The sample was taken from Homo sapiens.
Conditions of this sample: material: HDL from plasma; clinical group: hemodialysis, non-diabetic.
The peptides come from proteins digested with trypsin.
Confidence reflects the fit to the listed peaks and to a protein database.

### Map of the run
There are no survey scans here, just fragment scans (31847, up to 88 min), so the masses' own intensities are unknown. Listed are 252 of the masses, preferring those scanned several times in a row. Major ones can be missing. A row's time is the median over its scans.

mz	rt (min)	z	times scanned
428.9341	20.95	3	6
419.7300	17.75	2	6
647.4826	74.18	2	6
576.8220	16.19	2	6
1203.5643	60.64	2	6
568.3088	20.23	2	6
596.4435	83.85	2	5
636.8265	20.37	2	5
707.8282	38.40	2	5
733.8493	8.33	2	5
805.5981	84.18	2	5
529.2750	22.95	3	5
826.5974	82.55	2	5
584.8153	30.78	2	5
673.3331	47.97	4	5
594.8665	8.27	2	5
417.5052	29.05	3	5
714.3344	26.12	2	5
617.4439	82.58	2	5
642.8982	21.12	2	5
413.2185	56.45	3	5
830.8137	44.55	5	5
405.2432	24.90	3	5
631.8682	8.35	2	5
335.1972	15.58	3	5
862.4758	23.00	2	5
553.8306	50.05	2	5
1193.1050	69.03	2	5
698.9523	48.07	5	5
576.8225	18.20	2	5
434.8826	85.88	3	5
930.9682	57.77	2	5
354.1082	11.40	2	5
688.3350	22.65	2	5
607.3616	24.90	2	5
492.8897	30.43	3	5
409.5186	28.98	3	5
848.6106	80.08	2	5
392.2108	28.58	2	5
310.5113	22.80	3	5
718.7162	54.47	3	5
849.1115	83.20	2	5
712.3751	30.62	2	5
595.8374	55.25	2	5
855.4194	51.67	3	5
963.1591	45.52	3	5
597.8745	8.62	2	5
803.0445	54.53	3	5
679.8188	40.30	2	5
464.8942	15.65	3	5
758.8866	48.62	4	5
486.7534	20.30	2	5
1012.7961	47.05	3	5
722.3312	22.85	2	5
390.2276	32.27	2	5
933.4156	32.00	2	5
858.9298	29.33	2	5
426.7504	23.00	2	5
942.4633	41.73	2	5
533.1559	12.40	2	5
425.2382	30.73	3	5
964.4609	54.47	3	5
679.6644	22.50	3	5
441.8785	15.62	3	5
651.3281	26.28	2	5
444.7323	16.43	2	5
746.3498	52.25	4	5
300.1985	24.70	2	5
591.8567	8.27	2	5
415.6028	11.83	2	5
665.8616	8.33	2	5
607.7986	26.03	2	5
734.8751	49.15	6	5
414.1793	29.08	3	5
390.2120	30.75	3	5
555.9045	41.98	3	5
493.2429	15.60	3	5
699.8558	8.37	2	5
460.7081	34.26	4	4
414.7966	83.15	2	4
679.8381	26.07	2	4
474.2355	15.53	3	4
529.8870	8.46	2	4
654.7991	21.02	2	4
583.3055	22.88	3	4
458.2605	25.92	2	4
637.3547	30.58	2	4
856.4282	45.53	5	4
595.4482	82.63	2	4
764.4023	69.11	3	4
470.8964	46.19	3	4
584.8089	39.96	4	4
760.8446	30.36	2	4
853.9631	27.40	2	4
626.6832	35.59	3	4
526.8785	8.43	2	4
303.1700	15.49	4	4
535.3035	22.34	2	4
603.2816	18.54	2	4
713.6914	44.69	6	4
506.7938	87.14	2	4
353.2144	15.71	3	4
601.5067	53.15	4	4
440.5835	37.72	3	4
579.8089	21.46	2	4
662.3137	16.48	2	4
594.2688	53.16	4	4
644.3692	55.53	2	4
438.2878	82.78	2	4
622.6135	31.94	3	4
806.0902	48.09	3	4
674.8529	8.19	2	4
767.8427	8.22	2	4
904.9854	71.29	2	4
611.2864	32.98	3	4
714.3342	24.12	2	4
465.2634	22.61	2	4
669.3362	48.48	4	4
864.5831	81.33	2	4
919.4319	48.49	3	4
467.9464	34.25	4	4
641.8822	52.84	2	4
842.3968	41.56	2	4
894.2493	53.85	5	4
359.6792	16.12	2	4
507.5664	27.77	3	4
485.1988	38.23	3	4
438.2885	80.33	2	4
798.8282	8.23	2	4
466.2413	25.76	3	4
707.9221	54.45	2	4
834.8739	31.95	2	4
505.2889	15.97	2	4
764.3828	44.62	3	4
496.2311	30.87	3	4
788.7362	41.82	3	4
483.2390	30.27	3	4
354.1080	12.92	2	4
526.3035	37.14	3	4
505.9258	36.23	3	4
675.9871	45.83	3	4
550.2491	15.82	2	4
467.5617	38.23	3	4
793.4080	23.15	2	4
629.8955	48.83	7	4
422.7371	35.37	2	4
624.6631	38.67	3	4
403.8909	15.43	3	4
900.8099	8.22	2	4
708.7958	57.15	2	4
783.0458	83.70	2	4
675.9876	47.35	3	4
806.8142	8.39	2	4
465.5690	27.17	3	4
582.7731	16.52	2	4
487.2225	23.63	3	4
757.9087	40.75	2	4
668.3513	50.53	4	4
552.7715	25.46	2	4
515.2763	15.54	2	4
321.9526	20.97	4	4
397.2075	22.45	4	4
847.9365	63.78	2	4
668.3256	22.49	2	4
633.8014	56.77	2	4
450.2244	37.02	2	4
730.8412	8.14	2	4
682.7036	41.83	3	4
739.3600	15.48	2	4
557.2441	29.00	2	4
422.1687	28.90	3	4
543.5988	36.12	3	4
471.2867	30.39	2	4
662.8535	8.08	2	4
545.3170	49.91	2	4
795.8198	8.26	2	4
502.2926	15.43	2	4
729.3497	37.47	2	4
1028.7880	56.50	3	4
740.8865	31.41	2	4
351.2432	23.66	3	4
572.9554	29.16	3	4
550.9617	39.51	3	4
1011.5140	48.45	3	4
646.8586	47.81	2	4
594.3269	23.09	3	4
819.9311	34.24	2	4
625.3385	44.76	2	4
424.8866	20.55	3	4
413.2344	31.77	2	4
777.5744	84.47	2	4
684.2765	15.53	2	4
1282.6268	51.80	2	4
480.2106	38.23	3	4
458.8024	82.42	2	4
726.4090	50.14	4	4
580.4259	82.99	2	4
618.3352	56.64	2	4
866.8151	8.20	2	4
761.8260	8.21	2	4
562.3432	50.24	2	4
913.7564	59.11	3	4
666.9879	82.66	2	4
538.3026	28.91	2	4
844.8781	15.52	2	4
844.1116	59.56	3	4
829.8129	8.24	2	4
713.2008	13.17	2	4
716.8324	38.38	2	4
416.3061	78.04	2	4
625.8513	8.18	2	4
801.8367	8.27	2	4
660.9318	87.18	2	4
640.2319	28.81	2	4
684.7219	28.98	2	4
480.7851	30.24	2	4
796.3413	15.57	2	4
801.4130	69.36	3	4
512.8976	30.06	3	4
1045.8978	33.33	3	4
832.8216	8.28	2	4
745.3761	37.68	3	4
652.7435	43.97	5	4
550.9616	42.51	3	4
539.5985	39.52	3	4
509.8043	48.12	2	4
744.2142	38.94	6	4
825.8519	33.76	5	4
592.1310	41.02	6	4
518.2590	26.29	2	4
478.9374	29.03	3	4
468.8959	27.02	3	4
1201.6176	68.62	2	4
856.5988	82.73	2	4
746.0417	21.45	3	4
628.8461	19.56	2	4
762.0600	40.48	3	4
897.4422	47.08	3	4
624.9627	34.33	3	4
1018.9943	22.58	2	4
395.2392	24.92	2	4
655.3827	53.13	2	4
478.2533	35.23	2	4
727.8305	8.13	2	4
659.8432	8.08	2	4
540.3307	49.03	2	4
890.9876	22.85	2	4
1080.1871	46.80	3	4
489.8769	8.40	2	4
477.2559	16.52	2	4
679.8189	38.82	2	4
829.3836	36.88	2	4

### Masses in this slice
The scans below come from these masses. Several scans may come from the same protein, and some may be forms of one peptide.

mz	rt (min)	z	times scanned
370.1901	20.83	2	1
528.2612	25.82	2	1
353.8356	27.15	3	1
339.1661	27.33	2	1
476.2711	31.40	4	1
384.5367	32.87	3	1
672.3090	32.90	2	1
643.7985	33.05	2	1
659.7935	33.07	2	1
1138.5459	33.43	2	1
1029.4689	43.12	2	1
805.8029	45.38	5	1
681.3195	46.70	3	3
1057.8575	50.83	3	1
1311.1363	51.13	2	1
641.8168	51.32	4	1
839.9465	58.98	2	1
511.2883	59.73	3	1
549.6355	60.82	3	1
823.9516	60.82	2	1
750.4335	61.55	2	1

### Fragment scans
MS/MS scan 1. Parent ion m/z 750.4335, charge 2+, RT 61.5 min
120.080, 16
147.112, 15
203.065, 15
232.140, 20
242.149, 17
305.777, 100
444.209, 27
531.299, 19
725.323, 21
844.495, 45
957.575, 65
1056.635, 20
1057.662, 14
Suggested sequence: SDLGAVISLLLWGR, probability 0.90
From: Haptoglobin-related protein (HPR, P00739)
Fragment annotation:
203.065 b2
232.140 y2
242.149 internal LGA
444.209 b5
531.299 y4
844.495 y7
957.575 y8
1056.635 y9

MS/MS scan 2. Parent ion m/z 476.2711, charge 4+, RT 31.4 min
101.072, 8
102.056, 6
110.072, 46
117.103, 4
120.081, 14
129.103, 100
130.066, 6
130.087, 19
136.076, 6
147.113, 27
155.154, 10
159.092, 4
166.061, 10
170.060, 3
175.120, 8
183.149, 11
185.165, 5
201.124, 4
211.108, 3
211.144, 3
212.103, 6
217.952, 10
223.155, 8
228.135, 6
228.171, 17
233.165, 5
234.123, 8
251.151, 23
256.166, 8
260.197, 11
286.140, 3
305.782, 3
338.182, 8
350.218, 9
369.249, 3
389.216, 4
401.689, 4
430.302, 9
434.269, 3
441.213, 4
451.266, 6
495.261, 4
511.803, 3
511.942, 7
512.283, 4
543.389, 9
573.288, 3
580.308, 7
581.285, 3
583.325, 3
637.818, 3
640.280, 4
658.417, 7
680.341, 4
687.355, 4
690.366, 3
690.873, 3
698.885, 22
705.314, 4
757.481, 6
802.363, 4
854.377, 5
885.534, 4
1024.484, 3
Suggested sequence: (+57.02)-VVLHPNYHQVDIGLIK, probability 0.70; alternatively anything else, probability 0.30
From: Haptoglobin-related protein (HPR, P00739), if the peptide is right
Fragment annotation:
101.072 immonium Q
110.072 immonium H
129.103 a1
130.087 y1-NH3
136.076 immonium Y
147.113 y1
212.103 internal PN
223.155 internal LH-CO
228.135 internal QV
228.171 a2
251.151 internal LH
256.166 b2
260.197 y2
286.140 internal DIG
350.218 internal VLH
369.249 b3
430.302 y4
434.269 y8-H2O 2+
511.803 y9 2+
511.942 y13 3+
543.389 y5
573.288 b9 2+
640.280 internal PNYHQ
658.417 y6
680.341 b11 2+
690.366 y12-NH3 2+
690.873 y12-NH3 2+ M+1
698.885 y12 2+
757.481 y7
885.534 y8

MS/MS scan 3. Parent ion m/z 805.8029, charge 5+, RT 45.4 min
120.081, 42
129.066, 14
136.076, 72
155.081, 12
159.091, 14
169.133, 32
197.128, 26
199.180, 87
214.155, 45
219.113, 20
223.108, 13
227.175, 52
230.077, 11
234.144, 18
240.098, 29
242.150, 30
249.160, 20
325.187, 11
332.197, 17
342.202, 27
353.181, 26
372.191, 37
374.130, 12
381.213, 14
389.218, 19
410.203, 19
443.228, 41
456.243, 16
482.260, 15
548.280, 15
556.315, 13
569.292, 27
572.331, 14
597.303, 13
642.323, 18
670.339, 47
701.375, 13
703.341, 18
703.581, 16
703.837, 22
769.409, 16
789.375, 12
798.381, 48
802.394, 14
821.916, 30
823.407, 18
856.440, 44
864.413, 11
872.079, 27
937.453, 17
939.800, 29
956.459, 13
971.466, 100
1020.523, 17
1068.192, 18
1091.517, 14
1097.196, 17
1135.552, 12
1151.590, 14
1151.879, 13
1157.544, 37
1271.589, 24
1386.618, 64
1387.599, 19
Suggested sequence: QLFALYSGNDVTDISDDRFPKPPEIAN(+0.98)GYVEHLFR, probability 0.90
From: Haptoglobin-related protein (HPR, P00739)
Fragment annotation:
120.081 immonium F
136.076 immonium Y
214.155 a2
242.150 b2
332.197 internal LFA
372.191 b3-NH3
374.130 internal SGND
389.218 b3
443.228 b4-NH3
482.260 y7 2+
548.280 y14 3+
556.315 b5-NH3
572.331 y4
701.375 y5
802.394 prec-NH3 5+
821.916 y14 2+
939.800 y24 3+
1020.523 y8
1068.192 y28 3+
1091.517 b10-H2O
1097.196 y29 3+
1135.552 y9
1151.879 b31 3+

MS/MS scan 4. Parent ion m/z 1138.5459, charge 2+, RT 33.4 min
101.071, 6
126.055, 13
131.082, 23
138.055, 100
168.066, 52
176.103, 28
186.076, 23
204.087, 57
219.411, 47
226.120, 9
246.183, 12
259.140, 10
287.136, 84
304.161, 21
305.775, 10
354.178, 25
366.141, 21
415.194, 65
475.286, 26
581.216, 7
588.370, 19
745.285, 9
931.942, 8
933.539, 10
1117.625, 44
Suggested sequence: GTQQPQQDEM(+15.99)PSPTFLTQVK, probability 0.90
From: Apolipoprotein C-II (APOC2, P02655)
Fragment annotation:
101.071 immonium Q
131.082 a2
226.120 internal QP
246.183 y2
259.140 a3
287.136 b3
354.178 internal QQP
415.194 b4
475.286 y4
588.370 y5
745.285 internal PQQDEM(+15.99)
933.539 y8
1117.625 y10

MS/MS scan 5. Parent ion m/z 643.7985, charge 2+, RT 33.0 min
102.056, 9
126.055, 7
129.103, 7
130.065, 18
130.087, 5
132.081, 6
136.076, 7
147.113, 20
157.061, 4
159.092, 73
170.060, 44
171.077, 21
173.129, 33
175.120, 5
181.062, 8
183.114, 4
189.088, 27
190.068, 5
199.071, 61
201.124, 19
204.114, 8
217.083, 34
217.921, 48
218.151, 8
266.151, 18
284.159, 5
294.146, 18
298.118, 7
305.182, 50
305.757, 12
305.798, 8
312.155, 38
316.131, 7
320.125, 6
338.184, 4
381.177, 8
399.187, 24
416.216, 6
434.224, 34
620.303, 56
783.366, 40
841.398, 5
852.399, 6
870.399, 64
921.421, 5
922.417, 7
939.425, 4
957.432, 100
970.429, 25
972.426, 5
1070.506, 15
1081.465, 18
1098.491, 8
Suggested sequence: ESLSSYWESAK, probability 0.99
From: Apolipoprotein C-II (APOC2, P02655)
Fragment annotation:
102.056 a1
129.103 y1-H2O
130.087 y1-NH3
136.076 immonium Y
147.113 y1
159.092 immonium W
189.088 a2
199.071 b2-H2O
201.124 y2-NH3
217.083 b2
218.151 y2
298.118 internal WE-H2O
305.182 y3
312.155 b3-H2O
316.131 internal WE
399.187 b4-H2O
416.216 y4-H2O
434.224 y4
620.303 y5
783.366 y6
870.399 y7
939.425 y8-H2O
957.432 y8
1070.506 y9

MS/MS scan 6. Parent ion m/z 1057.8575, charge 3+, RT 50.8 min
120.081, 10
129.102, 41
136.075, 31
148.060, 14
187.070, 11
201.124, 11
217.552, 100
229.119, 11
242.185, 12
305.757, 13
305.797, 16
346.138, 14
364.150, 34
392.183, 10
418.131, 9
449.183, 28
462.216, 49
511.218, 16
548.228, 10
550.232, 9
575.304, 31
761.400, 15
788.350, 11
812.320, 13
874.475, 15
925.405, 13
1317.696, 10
Suggested sequence: DLYSKSTAAM(+15.99)STYTGIFTDQVLSVLKGEE selected as M+1, probability 0.90
From: Apolipoprotein C-II (APOC2, P02655)
Fragment annotation:
120.081 immonium F
136.075 immonium Y
148.060 y1
201.124 a2
229.119 b2
346.138 internal FTD-H2O
364.150 internal FTD
392.183 b3
462.216 y4
575.304 y5
761.400 y7
788.350 b15-H2O 2+
874.475 y8
1317.696 y12

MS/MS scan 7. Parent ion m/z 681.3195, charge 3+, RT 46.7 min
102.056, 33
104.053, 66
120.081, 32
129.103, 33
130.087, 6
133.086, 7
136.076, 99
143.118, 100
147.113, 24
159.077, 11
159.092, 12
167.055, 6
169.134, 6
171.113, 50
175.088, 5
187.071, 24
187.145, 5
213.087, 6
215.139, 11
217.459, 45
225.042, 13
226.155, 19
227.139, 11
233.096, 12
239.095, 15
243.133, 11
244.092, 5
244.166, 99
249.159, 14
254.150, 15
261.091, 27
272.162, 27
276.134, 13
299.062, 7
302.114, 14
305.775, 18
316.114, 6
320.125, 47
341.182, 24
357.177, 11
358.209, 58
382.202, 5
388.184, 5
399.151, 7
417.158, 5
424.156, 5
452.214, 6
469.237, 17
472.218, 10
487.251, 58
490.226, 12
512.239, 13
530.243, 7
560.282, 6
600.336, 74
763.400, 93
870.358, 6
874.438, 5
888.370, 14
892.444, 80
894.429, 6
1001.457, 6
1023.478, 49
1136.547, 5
Suggested sequence: GITW(+31.99)GEETLMEYLENPK, probability 0.90
From: Cytochrome c (CYCS, P62894, Bos taurus), a common contaminant
Fragment annotation:
102.056 immonium E
104.053 immonium M
129.103 y1-H2O
130.087 y1-NH3
136.076 immonium Y
143.118 a2
147.113 y1
159.077 internal GE-CO
159.092 immonium W
171.113 b2
187.071 internal GE
187.145 internal IT-CO
215.139 internal IT
226.155 y2-H2O
227.139 y2-NH3
233.096 internal ME-CO
243.133 internal LE
244.092 internal EN
244.166 y2
254.150 b3-H2O
261.091 internal ME
272.162 b3
302.114 internal TW(+31.99)-H2O
316.114 internal GEE
320.125 internal TW(+31.99)
341.182 y3-NH3
357.177 internal LEN
358.209 y3
382.202 y6 2+
424.156 internal MEY
469.237 y4-H2O
472.218 b4-H2O
487.251 y4
490.226 b4
512.239 y8 2+
600.336 y5
763.400 y6
874.438 y7-H2O
888.370 b8-H2O
892.444 y7
1001.457 b9-H2O
1023.478 y8

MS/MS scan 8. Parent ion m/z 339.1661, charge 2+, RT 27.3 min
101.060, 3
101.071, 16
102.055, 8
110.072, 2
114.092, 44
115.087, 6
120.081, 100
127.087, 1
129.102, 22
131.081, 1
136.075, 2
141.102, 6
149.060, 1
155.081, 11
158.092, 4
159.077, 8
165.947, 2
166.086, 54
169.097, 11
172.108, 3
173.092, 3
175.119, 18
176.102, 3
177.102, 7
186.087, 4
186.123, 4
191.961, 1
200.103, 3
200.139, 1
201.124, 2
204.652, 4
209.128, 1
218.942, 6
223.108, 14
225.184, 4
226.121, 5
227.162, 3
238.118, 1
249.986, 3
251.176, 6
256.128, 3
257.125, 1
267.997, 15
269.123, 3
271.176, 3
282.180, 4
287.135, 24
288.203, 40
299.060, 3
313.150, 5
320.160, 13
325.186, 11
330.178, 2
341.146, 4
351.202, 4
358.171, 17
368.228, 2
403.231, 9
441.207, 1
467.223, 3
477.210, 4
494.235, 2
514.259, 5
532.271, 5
Suggested sequence: TGQAPGF, probability 0.95
From: Cytochrome c (CYCS, P62894, Bos taurus), a common contaminant
Fragment annotation:
101.071 immonium Q
120.081 immonium F
127.087 internal PG-CO
131.081 a2
141.102 internal AP-CO
155.081 internal PG
158.092 internal GQ-CO
159.077 b2
166.086 y1
169.097 internal AP
172.108 internal QA-CO
186.087 internal GQ
200.103 internal QA
223.108 y2
226.121 internal APG
257.125 internal GQA
269.123 b3-H2O
287.135 b3
320.160 y3
330.178 a4
341.146 b4-NH3
358.171 b4
494.235 b6-H2O

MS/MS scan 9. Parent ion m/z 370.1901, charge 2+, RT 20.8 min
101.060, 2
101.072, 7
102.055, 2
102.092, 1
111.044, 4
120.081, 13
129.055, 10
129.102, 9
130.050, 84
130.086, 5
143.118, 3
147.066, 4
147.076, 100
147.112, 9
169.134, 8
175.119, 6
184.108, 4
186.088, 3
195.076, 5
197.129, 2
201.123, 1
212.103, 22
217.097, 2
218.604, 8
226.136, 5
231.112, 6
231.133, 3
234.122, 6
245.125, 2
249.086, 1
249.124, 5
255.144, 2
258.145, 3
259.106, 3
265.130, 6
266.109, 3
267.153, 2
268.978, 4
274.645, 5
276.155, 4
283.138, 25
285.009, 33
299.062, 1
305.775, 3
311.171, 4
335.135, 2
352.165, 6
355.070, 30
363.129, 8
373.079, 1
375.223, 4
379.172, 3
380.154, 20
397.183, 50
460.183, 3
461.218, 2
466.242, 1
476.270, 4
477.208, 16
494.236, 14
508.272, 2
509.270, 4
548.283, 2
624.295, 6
Suggested sequence: NPANPVQ, probability 0.95
From: Haptoglobin-related protein (HPR, P00739) (or a close relative)
Fragment annotation:
101.072 immonium Q
130.050 y1-NH3
147.076 y1
169.134 internal PV-CO
184.108 a2
186.088 internal AN
195.076 b2-NH3
197.129 internal PV
212.103 b2
255.144 a3
265.130 b3-H2O
283.138 b3
311.171 internal NPV
379.172 b4-H2O
380.154 b4-NH3
397.183 b4
466.242 a5
477.208 b5-NH3
494.236 b5

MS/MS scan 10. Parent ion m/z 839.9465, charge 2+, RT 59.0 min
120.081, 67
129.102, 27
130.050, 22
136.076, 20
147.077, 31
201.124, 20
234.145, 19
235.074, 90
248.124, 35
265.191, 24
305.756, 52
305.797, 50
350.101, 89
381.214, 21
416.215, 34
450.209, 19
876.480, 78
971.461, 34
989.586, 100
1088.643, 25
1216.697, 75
Suggested sequence: M(+15.99)SDLGAVISLLLW(+31.99)GR, probability 0.85; alternatively anything else, probability 0.15
From: Haptoglobin-related protein (HPR, P00739)
Fragment annotation:
201.124 internal IS
235.074 b2
350.101 b3
450.209 y3
1088.643 y9
1216.697 y11

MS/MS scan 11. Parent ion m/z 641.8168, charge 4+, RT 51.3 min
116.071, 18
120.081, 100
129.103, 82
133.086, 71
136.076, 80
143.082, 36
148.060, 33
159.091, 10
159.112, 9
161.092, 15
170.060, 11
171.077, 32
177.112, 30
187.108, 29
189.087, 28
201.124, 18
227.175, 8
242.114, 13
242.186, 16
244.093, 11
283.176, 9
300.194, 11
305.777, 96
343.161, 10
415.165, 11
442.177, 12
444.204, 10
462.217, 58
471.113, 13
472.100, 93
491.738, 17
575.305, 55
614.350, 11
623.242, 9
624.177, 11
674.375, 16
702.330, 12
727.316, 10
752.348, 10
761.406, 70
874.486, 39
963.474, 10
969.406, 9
Suggested sequence: STAAM(+15.99)STYTGIFTDQVLSVLKGEE, probability 0.90
From: Apolipoprotein C-II (APOC2, P02655)
Fragment annotation:
120.081 immonium F
136.076 immonium Y
143.082 internal AA
148.060 y1
159.112 internal SV-CO
161.092 a2
171.077 b2-H2O
187.108 internal SV
189.087 b2
201.124 internal LS
242.114 b3-H2O
242.186 internal LK
244.093 internal DQ
300.194 internal VLS
343.161 internal DQV
444.204 y4-H2O
462.217 y4
575.305 y5
674.375 y6
761.406 y7
874.486 y8
969.406 b10-H2O

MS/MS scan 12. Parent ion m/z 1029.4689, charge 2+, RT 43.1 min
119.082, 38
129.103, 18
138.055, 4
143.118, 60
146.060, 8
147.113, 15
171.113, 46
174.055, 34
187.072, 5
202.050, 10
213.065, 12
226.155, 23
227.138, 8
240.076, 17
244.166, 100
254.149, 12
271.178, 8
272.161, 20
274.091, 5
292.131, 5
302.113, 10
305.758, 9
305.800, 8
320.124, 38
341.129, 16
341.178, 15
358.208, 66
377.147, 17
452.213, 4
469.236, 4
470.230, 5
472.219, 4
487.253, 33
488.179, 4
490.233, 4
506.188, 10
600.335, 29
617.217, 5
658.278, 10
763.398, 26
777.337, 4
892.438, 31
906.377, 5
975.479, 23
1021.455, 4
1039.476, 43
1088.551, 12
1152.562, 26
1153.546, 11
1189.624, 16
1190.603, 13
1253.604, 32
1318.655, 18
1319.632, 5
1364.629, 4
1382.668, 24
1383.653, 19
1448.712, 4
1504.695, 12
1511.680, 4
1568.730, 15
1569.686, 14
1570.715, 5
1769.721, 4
Against scan 7, the neutral mass is about 15.99 Da heavier. Shared peaks include scan 7's b4, y1, y2, y3, y4, y5, y6 and y7. Moved by the same mass: that scan's y8 to 1039.476.
Suggested sequence: GITW(+31.99)GEETLM(+15.99)EYLENPK, probability 0.90
From: Cytochrome c (CYCS, P62894, Bos taurus), a common contaminant
Fragment annotation:
129.103 y1-H2O
143.118 a2
147.113 y1
171.113 b2
187.072 internal GE
226.155 y2-H2O
227.138 y2-NH3
244.166 y2
254.149 b3-H2O
272.161 b3
292.131 internal TW(+31.99)-CO
302.113 internal TW(+31.99)-H2O
320.124 internal TW(+31.99)
358.208 y3
377.147 internal TW(+31.99)G
469.236 y4-H2O
470.230 y4-NH3
472.219 b4-H2O
487.253 y4
490.233 b4
506.188 internal TW(+31.99)GE
600.335 y5
658.278 b6-H2O
763.398 y6
892.438 y7
906.377 b8
975.479 y8-CH4SO
1039.476 y8
1152.562 y9
1253.604 y10
1318.655 y11-CH4SO
1364.629 y11-H2O
1511.680 y12
1568.730 y13

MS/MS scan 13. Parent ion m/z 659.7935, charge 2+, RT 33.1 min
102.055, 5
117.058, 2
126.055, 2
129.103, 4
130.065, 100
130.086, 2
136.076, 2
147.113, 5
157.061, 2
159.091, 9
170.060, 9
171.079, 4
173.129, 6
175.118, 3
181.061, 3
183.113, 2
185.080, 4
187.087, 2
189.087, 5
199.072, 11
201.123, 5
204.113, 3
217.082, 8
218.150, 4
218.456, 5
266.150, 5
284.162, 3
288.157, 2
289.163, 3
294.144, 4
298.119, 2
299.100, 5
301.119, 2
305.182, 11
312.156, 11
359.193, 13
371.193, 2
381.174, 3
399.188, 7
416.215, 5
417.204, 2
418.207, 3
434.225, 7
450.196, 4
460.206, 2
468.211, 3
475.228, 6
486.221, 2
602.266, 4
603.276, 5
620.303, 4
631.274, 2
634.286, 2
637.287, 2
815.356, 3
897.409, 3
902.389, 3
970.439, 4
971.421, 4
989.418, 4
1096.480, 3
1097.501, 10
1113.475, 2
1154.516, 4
Relative to scan 5, the neutral mass is about 31.99 Da heavier. Recurring here: scan 5's b2, y1, y2, y3 and y4. Moved by the same mass: that scan's y6 to 815.356, y7 to 902.389, y8 to 989.418.
Suggested sequence: ESLSSYW(+31.99)ESAK, probability 0.60; alternatively anything else, probability 0.40
From: Apolipoprotein C-II (APOC2, P02655), if the peptide is right
Fragment annotation:
102.055 a1
129.103 y1-H2O
130.086 y1-NH3
136.076 immonium Y
147.113 y1
159.091 immonium W
189.087 a2
199.072 b2-H2O
201.123 y2-NH3
217.082 b2
218.150 y2
288.157 y3-NH3
305.182 y3
312.156 b3-H2O
399.188 b4-H2O
416.215 y4-H2O
434.225 y4
486.221 b5-H2O
634.286 y5-H2O
815.356 y6
902.389 y7
989.418 y8

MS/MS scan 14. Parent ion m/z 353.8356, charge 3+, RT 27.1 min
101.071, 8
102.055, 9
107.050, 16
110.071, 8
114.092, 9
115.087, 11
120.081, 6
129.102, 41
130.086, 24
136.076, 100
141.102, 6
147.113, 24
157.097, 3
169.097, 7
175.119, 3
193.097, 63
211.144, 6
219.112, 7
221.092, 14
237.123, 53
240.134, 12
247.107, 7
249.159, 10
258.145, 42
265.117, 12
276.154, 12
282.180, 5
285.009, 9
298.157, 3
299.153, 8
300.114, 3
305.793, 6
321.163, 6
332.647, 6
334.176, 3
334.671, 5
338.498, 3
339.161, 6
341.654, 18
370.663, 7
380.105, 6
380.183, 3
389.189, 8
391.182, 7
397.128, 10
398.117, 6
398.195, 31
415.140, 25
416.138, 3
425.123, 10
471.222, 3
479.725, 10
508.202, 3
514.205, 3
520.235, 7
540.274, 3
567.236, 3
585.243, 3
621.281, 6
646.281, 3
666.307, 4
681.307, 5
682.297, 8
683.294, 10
Suggested sequence: TYLPAVDEK and an aluminium ion in place of three protons (+23.958 Da), position not fixed by the fragments, probability 0.90
From: Apolipoprotein C-II (APOC2, P02655)
Fragment annotation:
102.055 immonium E
129.102 y1-H2O
130.086 y1-NH3
136.076 immonium Y
141.102 internal PA-CO
147.113 y1
169.097 internal PA
211.144 internal LP
237.123 a2
247.107 b2-H2O
258.145 y2-H2O
265.117 b2
276.154 y2
282.180 internal LPA
332.647 y6-H2O 2+
341.654 y6 2+
389.189 y7-H2O 2+
397.128 y3-H2O
398.117 y3-NH3
398.195 y7 2+
415.140 y3
479.725 y8 2+
514.205 y4
567.236 y5-H2O
585.243 y5
682.297 y6

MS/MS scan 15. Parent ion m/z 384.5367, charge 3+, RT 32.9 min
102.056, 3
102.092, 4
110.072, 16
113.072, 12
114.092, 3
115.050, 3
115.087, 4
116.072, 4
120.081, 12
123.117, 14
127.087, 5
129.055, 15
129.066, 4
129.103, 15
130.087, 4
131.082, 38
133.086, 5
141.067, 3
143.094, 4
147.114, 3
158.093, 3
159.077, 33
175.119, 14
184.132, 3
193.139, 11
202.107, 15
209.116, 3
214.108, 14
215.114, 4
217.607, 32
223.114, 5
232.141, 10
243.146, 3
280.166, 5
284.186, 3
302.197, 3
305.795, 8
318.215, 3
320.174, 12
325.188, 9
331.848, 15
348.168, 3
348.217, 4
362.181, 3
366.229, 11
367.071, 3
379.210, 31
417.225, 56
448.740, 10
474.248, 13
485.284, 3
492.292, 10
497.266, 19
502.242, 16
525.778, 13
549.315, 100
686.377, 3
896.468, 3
Suggested sequence: TGPN(-17.03)LHGLFGR, probability 0.75; alternatively anything else, probability 0.25
From: Cytochrome c (CYCS, P62894, Bos taurus), a common contaminant, if the peptide is right
Fragment annotation:
110.072 immonium H
120.081 immonium F
131.082 a2
141.067 b2-H2O
158.093 y1-NH3
159.077 b2
175.119 y1
215.114 y2-NH3
232.141 y2
331.848 y9 3+
348.168 internal N(-17.03)LH
362.181 y3-NH3
379.210 y3
448.740 y8 2+
492.292 y4
497.266 y9 2+
502.242 internal PN(-17.03)LHG
525.778 y10 2+
549.315 y5
686.377 y6
896.468 y8

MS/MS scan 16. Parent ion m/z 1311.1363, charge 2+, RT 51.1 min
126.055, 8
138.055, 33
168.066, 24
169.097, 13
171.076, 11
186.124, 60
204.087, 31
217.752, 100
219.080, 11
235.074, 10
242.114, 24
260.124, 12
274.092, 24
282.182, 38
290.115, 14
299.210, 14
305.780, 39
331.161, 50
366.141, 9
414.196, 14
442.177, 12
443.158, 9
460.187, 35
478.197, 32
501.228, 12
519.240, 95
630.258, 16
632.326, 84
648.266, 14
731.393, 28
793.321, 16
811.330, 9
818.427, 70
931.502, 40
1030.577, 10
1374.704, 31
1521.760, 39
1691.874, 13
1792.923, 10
Suggested sequence: STAAM(+15.99)STYTGIFTDQVLSVLK(+57.02)GEE, probability 0.30; alternatively STAAM(+15.99)STYTGIFTDQVLSVLKGE(+57.02)E, probability 0.25; alternatively STAAM(+15.99)STYTGIFTDQVLSVLKGEE(+57.02), probability 0.15; alternatively anything else, probability 0.30
From: Apolipoprotein C-II (APOC2, P02655), if the peptide is right
Fragment annotation for the first candidate:
171.076 b2-H2O
219.080 internal AM(+15.99)
235.074 internal M(+15.99)S
242.114 b3-H2O
260.124 b3
290.115 internal AAM(+15.99)
299.210 internal LK(+57.02)
331.161 b4
414.196 b5-CH4SO
460.187 b5-H2O
478.197 b5
501.228 y4-H2O
519.240 y4
632.326 y5
648.266 b7-H2O
731.393 y6
811.330 b8-H2O
818.427 y7
931.502 y8
1030.577 y9
1374.704 y12
1521.760 y13
1691.874 y15
1792.923 y16

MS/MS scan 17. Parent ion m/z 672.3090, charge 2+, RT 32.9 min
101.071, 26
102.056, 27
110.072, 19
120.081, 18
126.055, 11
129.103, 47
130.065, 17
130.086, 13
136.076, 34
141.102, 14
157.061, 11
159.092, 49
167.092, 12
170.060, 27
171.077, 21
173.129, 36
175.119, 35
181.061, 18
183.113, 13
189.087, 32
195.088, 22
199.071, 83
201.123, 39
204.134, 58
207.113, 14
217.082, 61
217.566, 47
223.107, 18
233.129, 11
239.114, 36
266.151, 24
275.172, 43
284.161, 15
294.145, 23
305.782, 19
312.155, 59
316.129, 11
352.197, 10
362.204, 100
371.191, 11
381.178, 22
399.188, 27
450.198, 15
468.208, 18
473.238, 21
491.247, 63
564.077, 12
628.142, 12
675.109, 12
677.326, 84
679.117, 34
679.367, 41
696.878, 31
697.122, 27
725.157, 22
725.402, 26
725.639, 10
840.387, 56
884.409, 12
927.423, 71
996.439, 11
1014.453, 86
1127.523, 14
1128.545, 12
Suggested sequence: unidentified

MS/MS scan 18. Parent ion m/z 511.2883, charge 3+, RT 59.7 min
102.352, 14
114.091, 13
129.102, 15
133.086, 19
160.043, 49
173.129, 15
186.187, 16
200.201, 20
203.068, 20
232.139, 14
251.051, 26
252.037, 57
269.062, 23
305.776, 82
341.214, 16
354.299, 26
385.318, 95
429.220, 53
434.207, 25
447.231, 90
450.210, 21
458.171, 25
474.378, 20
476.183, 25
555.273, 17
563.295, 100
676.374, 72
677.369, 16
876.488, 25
Suggested sequence: SDLGAVISLLLW(+31.99)GR, probability 0.40; alternatively anything else, probability 0.60
From: Haptoglobin-related protein (HPR, P00739), if the peptide is right
Fragment annotation:
203.068 b2
232.139 y2
450.210 y3
563.295 y4
676.374 y5
876.488 y7

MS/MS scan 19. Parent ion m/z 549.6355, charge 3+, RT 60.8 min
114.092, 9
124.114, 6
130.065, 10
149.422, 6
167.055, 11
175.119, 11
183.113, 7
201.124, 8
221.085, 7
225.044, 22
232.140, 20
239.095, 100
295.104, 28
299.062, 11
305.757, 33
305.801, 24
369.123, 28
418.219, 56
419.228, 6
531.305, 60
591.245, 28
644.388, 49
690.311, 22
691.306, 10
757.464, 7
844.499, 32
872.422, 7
Against scan 1, this peptide measures about 147.03 Da heavier. Shared peaks include scan 1's y2, y4 and y7. Shifted by that mass: that scan's b5 to 591.245 (b6 here).
Suggested sequence: M(+15.99)SDLGAVISLLLWGR, probability 0.99
From: Haptoglobin-related protein (HPR, P00739)
Fragment annotation:
175.119 y1
183.113 internal IS-H2O
201.124 internal IS
232.140 y2
418.219 y3
531.305 y4
591.245 b6
644.388 y5
690.311 b7
757.464 y6
844.499 y7
872.422 b9-H2O

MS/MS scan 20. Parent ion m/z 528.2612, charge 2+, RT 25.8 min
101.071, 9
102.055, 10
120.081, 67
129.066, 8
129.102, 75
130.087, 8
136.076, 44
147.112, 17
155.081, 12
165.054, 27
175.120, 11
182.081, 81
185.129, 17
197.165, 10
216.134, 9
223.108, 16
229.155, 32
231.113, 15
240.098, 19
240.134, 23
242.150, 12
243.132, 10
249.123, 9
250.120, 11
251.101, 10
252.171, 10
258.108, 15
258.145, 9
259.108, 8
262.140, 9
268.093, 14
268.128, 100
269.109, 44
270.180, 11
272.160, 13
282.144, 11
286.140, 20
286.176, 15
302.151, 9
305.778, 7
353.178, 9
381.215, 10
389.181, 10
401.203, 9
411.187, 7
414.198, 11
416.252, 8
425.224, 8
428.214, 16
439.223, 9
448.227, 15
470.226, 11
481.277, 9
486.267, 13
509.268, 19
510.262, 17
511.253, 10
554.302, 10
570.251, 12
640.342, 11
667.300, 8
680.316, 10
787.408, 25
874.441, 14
Suggested sequence: KTGQAPGFSY, probability 0.75; alternatively anything else, probability 0.25
From: Cytochrome c (CYCS, P62894, Bos taurus), a common contaminant, if the peptide is right
Fragment annotation:
101.071 immonium Q
120.081 immonium F
136.076 immonium Y
182.081 y1
251.101 y2-H2O
302.151 internal PGF
389.181 internal PGFS
486.267 b5
570.251 y5
640.342 b7
787.408 b8
874.441 b9

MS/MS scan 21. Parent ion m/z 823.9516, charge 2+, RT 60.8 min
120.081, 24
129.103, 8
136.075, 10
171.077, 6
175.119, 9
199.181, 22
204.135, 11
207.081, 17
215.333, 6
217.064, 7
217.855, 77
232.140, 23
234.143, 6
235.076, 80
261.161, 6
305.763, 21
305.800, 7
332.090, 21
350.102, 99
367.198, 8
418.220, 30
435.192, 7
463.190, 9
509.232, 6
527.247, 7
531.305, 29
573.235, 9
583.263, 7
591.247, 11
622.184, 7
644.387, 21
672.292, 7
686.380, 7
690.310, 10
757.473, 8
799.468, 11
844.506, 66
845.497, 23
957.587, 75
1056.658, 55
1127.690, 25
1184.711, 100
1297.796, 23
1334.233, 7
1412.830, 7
The same neutral mass as scan 19, at another charge and at about the same time. Recurring here: that scan's b7, y1, y2, y3, y4, y5, y6 and y7.
Suggested sequence: M(+15.99)SDLGAVISLLLWGR, probability 0.99
From: Haptoglobin-related protein (HPR, P00739)
Fragment annotation:
171.077 b2-CH4SO
175.119 y1
207.081 a2
217.064 b2-H2O
232.140 y2
235.076 b2
332.090 b3-H2O
350.102 b3
418.220 y3
435.192 a4
463.190 b4
527.247 b6-CH4SO
531.305 y4
573.235 b6-H2O
591.247 b6
644.387 y5
690.310 b7
757.473 y6
844.506 y7
957.587 y8
1056.658 y9
1127.690 y10
1184.711 y11
1297.796 y12
1412.830 y13

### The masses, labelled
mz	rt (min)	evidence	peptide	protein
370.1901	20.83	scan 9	NPANPVQ	HPR (or a close relative)
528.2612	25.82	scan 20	KTGQAPGFSY (uncertain)	CYCS of Bos taurus, a contaminant, if the peptide is right
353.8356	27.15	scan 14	TYLPAVDEK and an aluminium ion in place of three protons (+23.958 Da), position not fixed by the fragments	APOC2
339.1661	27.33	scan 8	TGQAPGF	CYCS of Bos taurus, a contaminant
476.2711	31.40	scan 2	(+57.02)-VVLHPNYHQVDIGLIK (uncertain)	HPR, if the peptide is right
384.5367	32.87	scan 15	TGPN(-17.03)LHGLFGR (uncertain)	CYCS of Bos taurus, a contaminant, if the peptide is right
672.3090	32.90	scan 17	unlabelled	-
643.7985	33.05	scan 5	ESLSSYWESAK	APOC2
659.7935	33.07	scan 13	ESLSSYW(+31.99)ESAK (uncertain)	APOC2, if the peptide is right
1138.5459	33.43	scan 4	GTQQPQQDEM(+15.99)PSPTFLTQVK	APOC2
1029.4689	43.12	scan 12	GITW(+31.99)GEETLM(+15.99)EYLENPK	CYCS of Bos taurus, a contaminant
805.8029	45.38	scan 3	QLFALYSGNDVTDISDDRFPKPPEIAN(+0.98)GYVEHLFR	HPR
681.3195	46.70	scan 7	GITW(+31.99)GEETLMEYLENPK	CYCS of Bos taurus, a contaminant
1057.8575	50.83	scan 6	DLYSKSTAAM(+15.99)STYTGIFTDQVLSVLKGEE selected as M+1	APOC2
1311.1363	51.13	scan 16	STAAM(+15.99)STYTGIFTDQVLSVLK(+57.02)GEE (only a guess)	APOC2, if the peptide is right
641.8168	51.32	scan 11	STAAM(+15.99)STYTGIFTDQVLSVLKGEE	APOC2
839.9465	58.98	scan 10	M(+15.99)SDLGAVISLLLW(+31.99)GR	HPR
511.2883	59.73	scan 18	SDLGAVISLLLW(+31.99)GR (only a guess)	HPR, if the peptide is right
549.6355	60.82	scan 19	M(+15.99)SDLGAVISLLLWGR	HPR
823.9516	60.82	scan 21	M(+15.99)SDLGAVISLLLWGR	HPR
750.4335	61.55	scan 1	SDLGAVISLLLWGR	HPR

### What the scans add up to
- Scans 1, 3, 9, 10, 19 and 21: 4 peptides of Haptoglobin-related protein (HPR, P00739). These scans cover residues 1-50 and 96-102 of its 348 residues. 1 of the peptides could also come from a close relative. Scans 2 and 18 may belong here too.
- Scans 4, 5, 6, 11 and 14: 5 peptides of Apolipoprotein C-II (APOC2, P02655). These scans cover residues 22-52, 62-70 and 73-101 of its 101 residues. Scans 13 and 16 may belong here too.
- Scans 7, 8 and 12: 2 peptides of Cytochrome c (CYCS, P62894, Bos taurus), a common contaminant. These scans cover residues 41-47 and 57-73 of its 105 residues. Scans 15 and 20 may belong here too.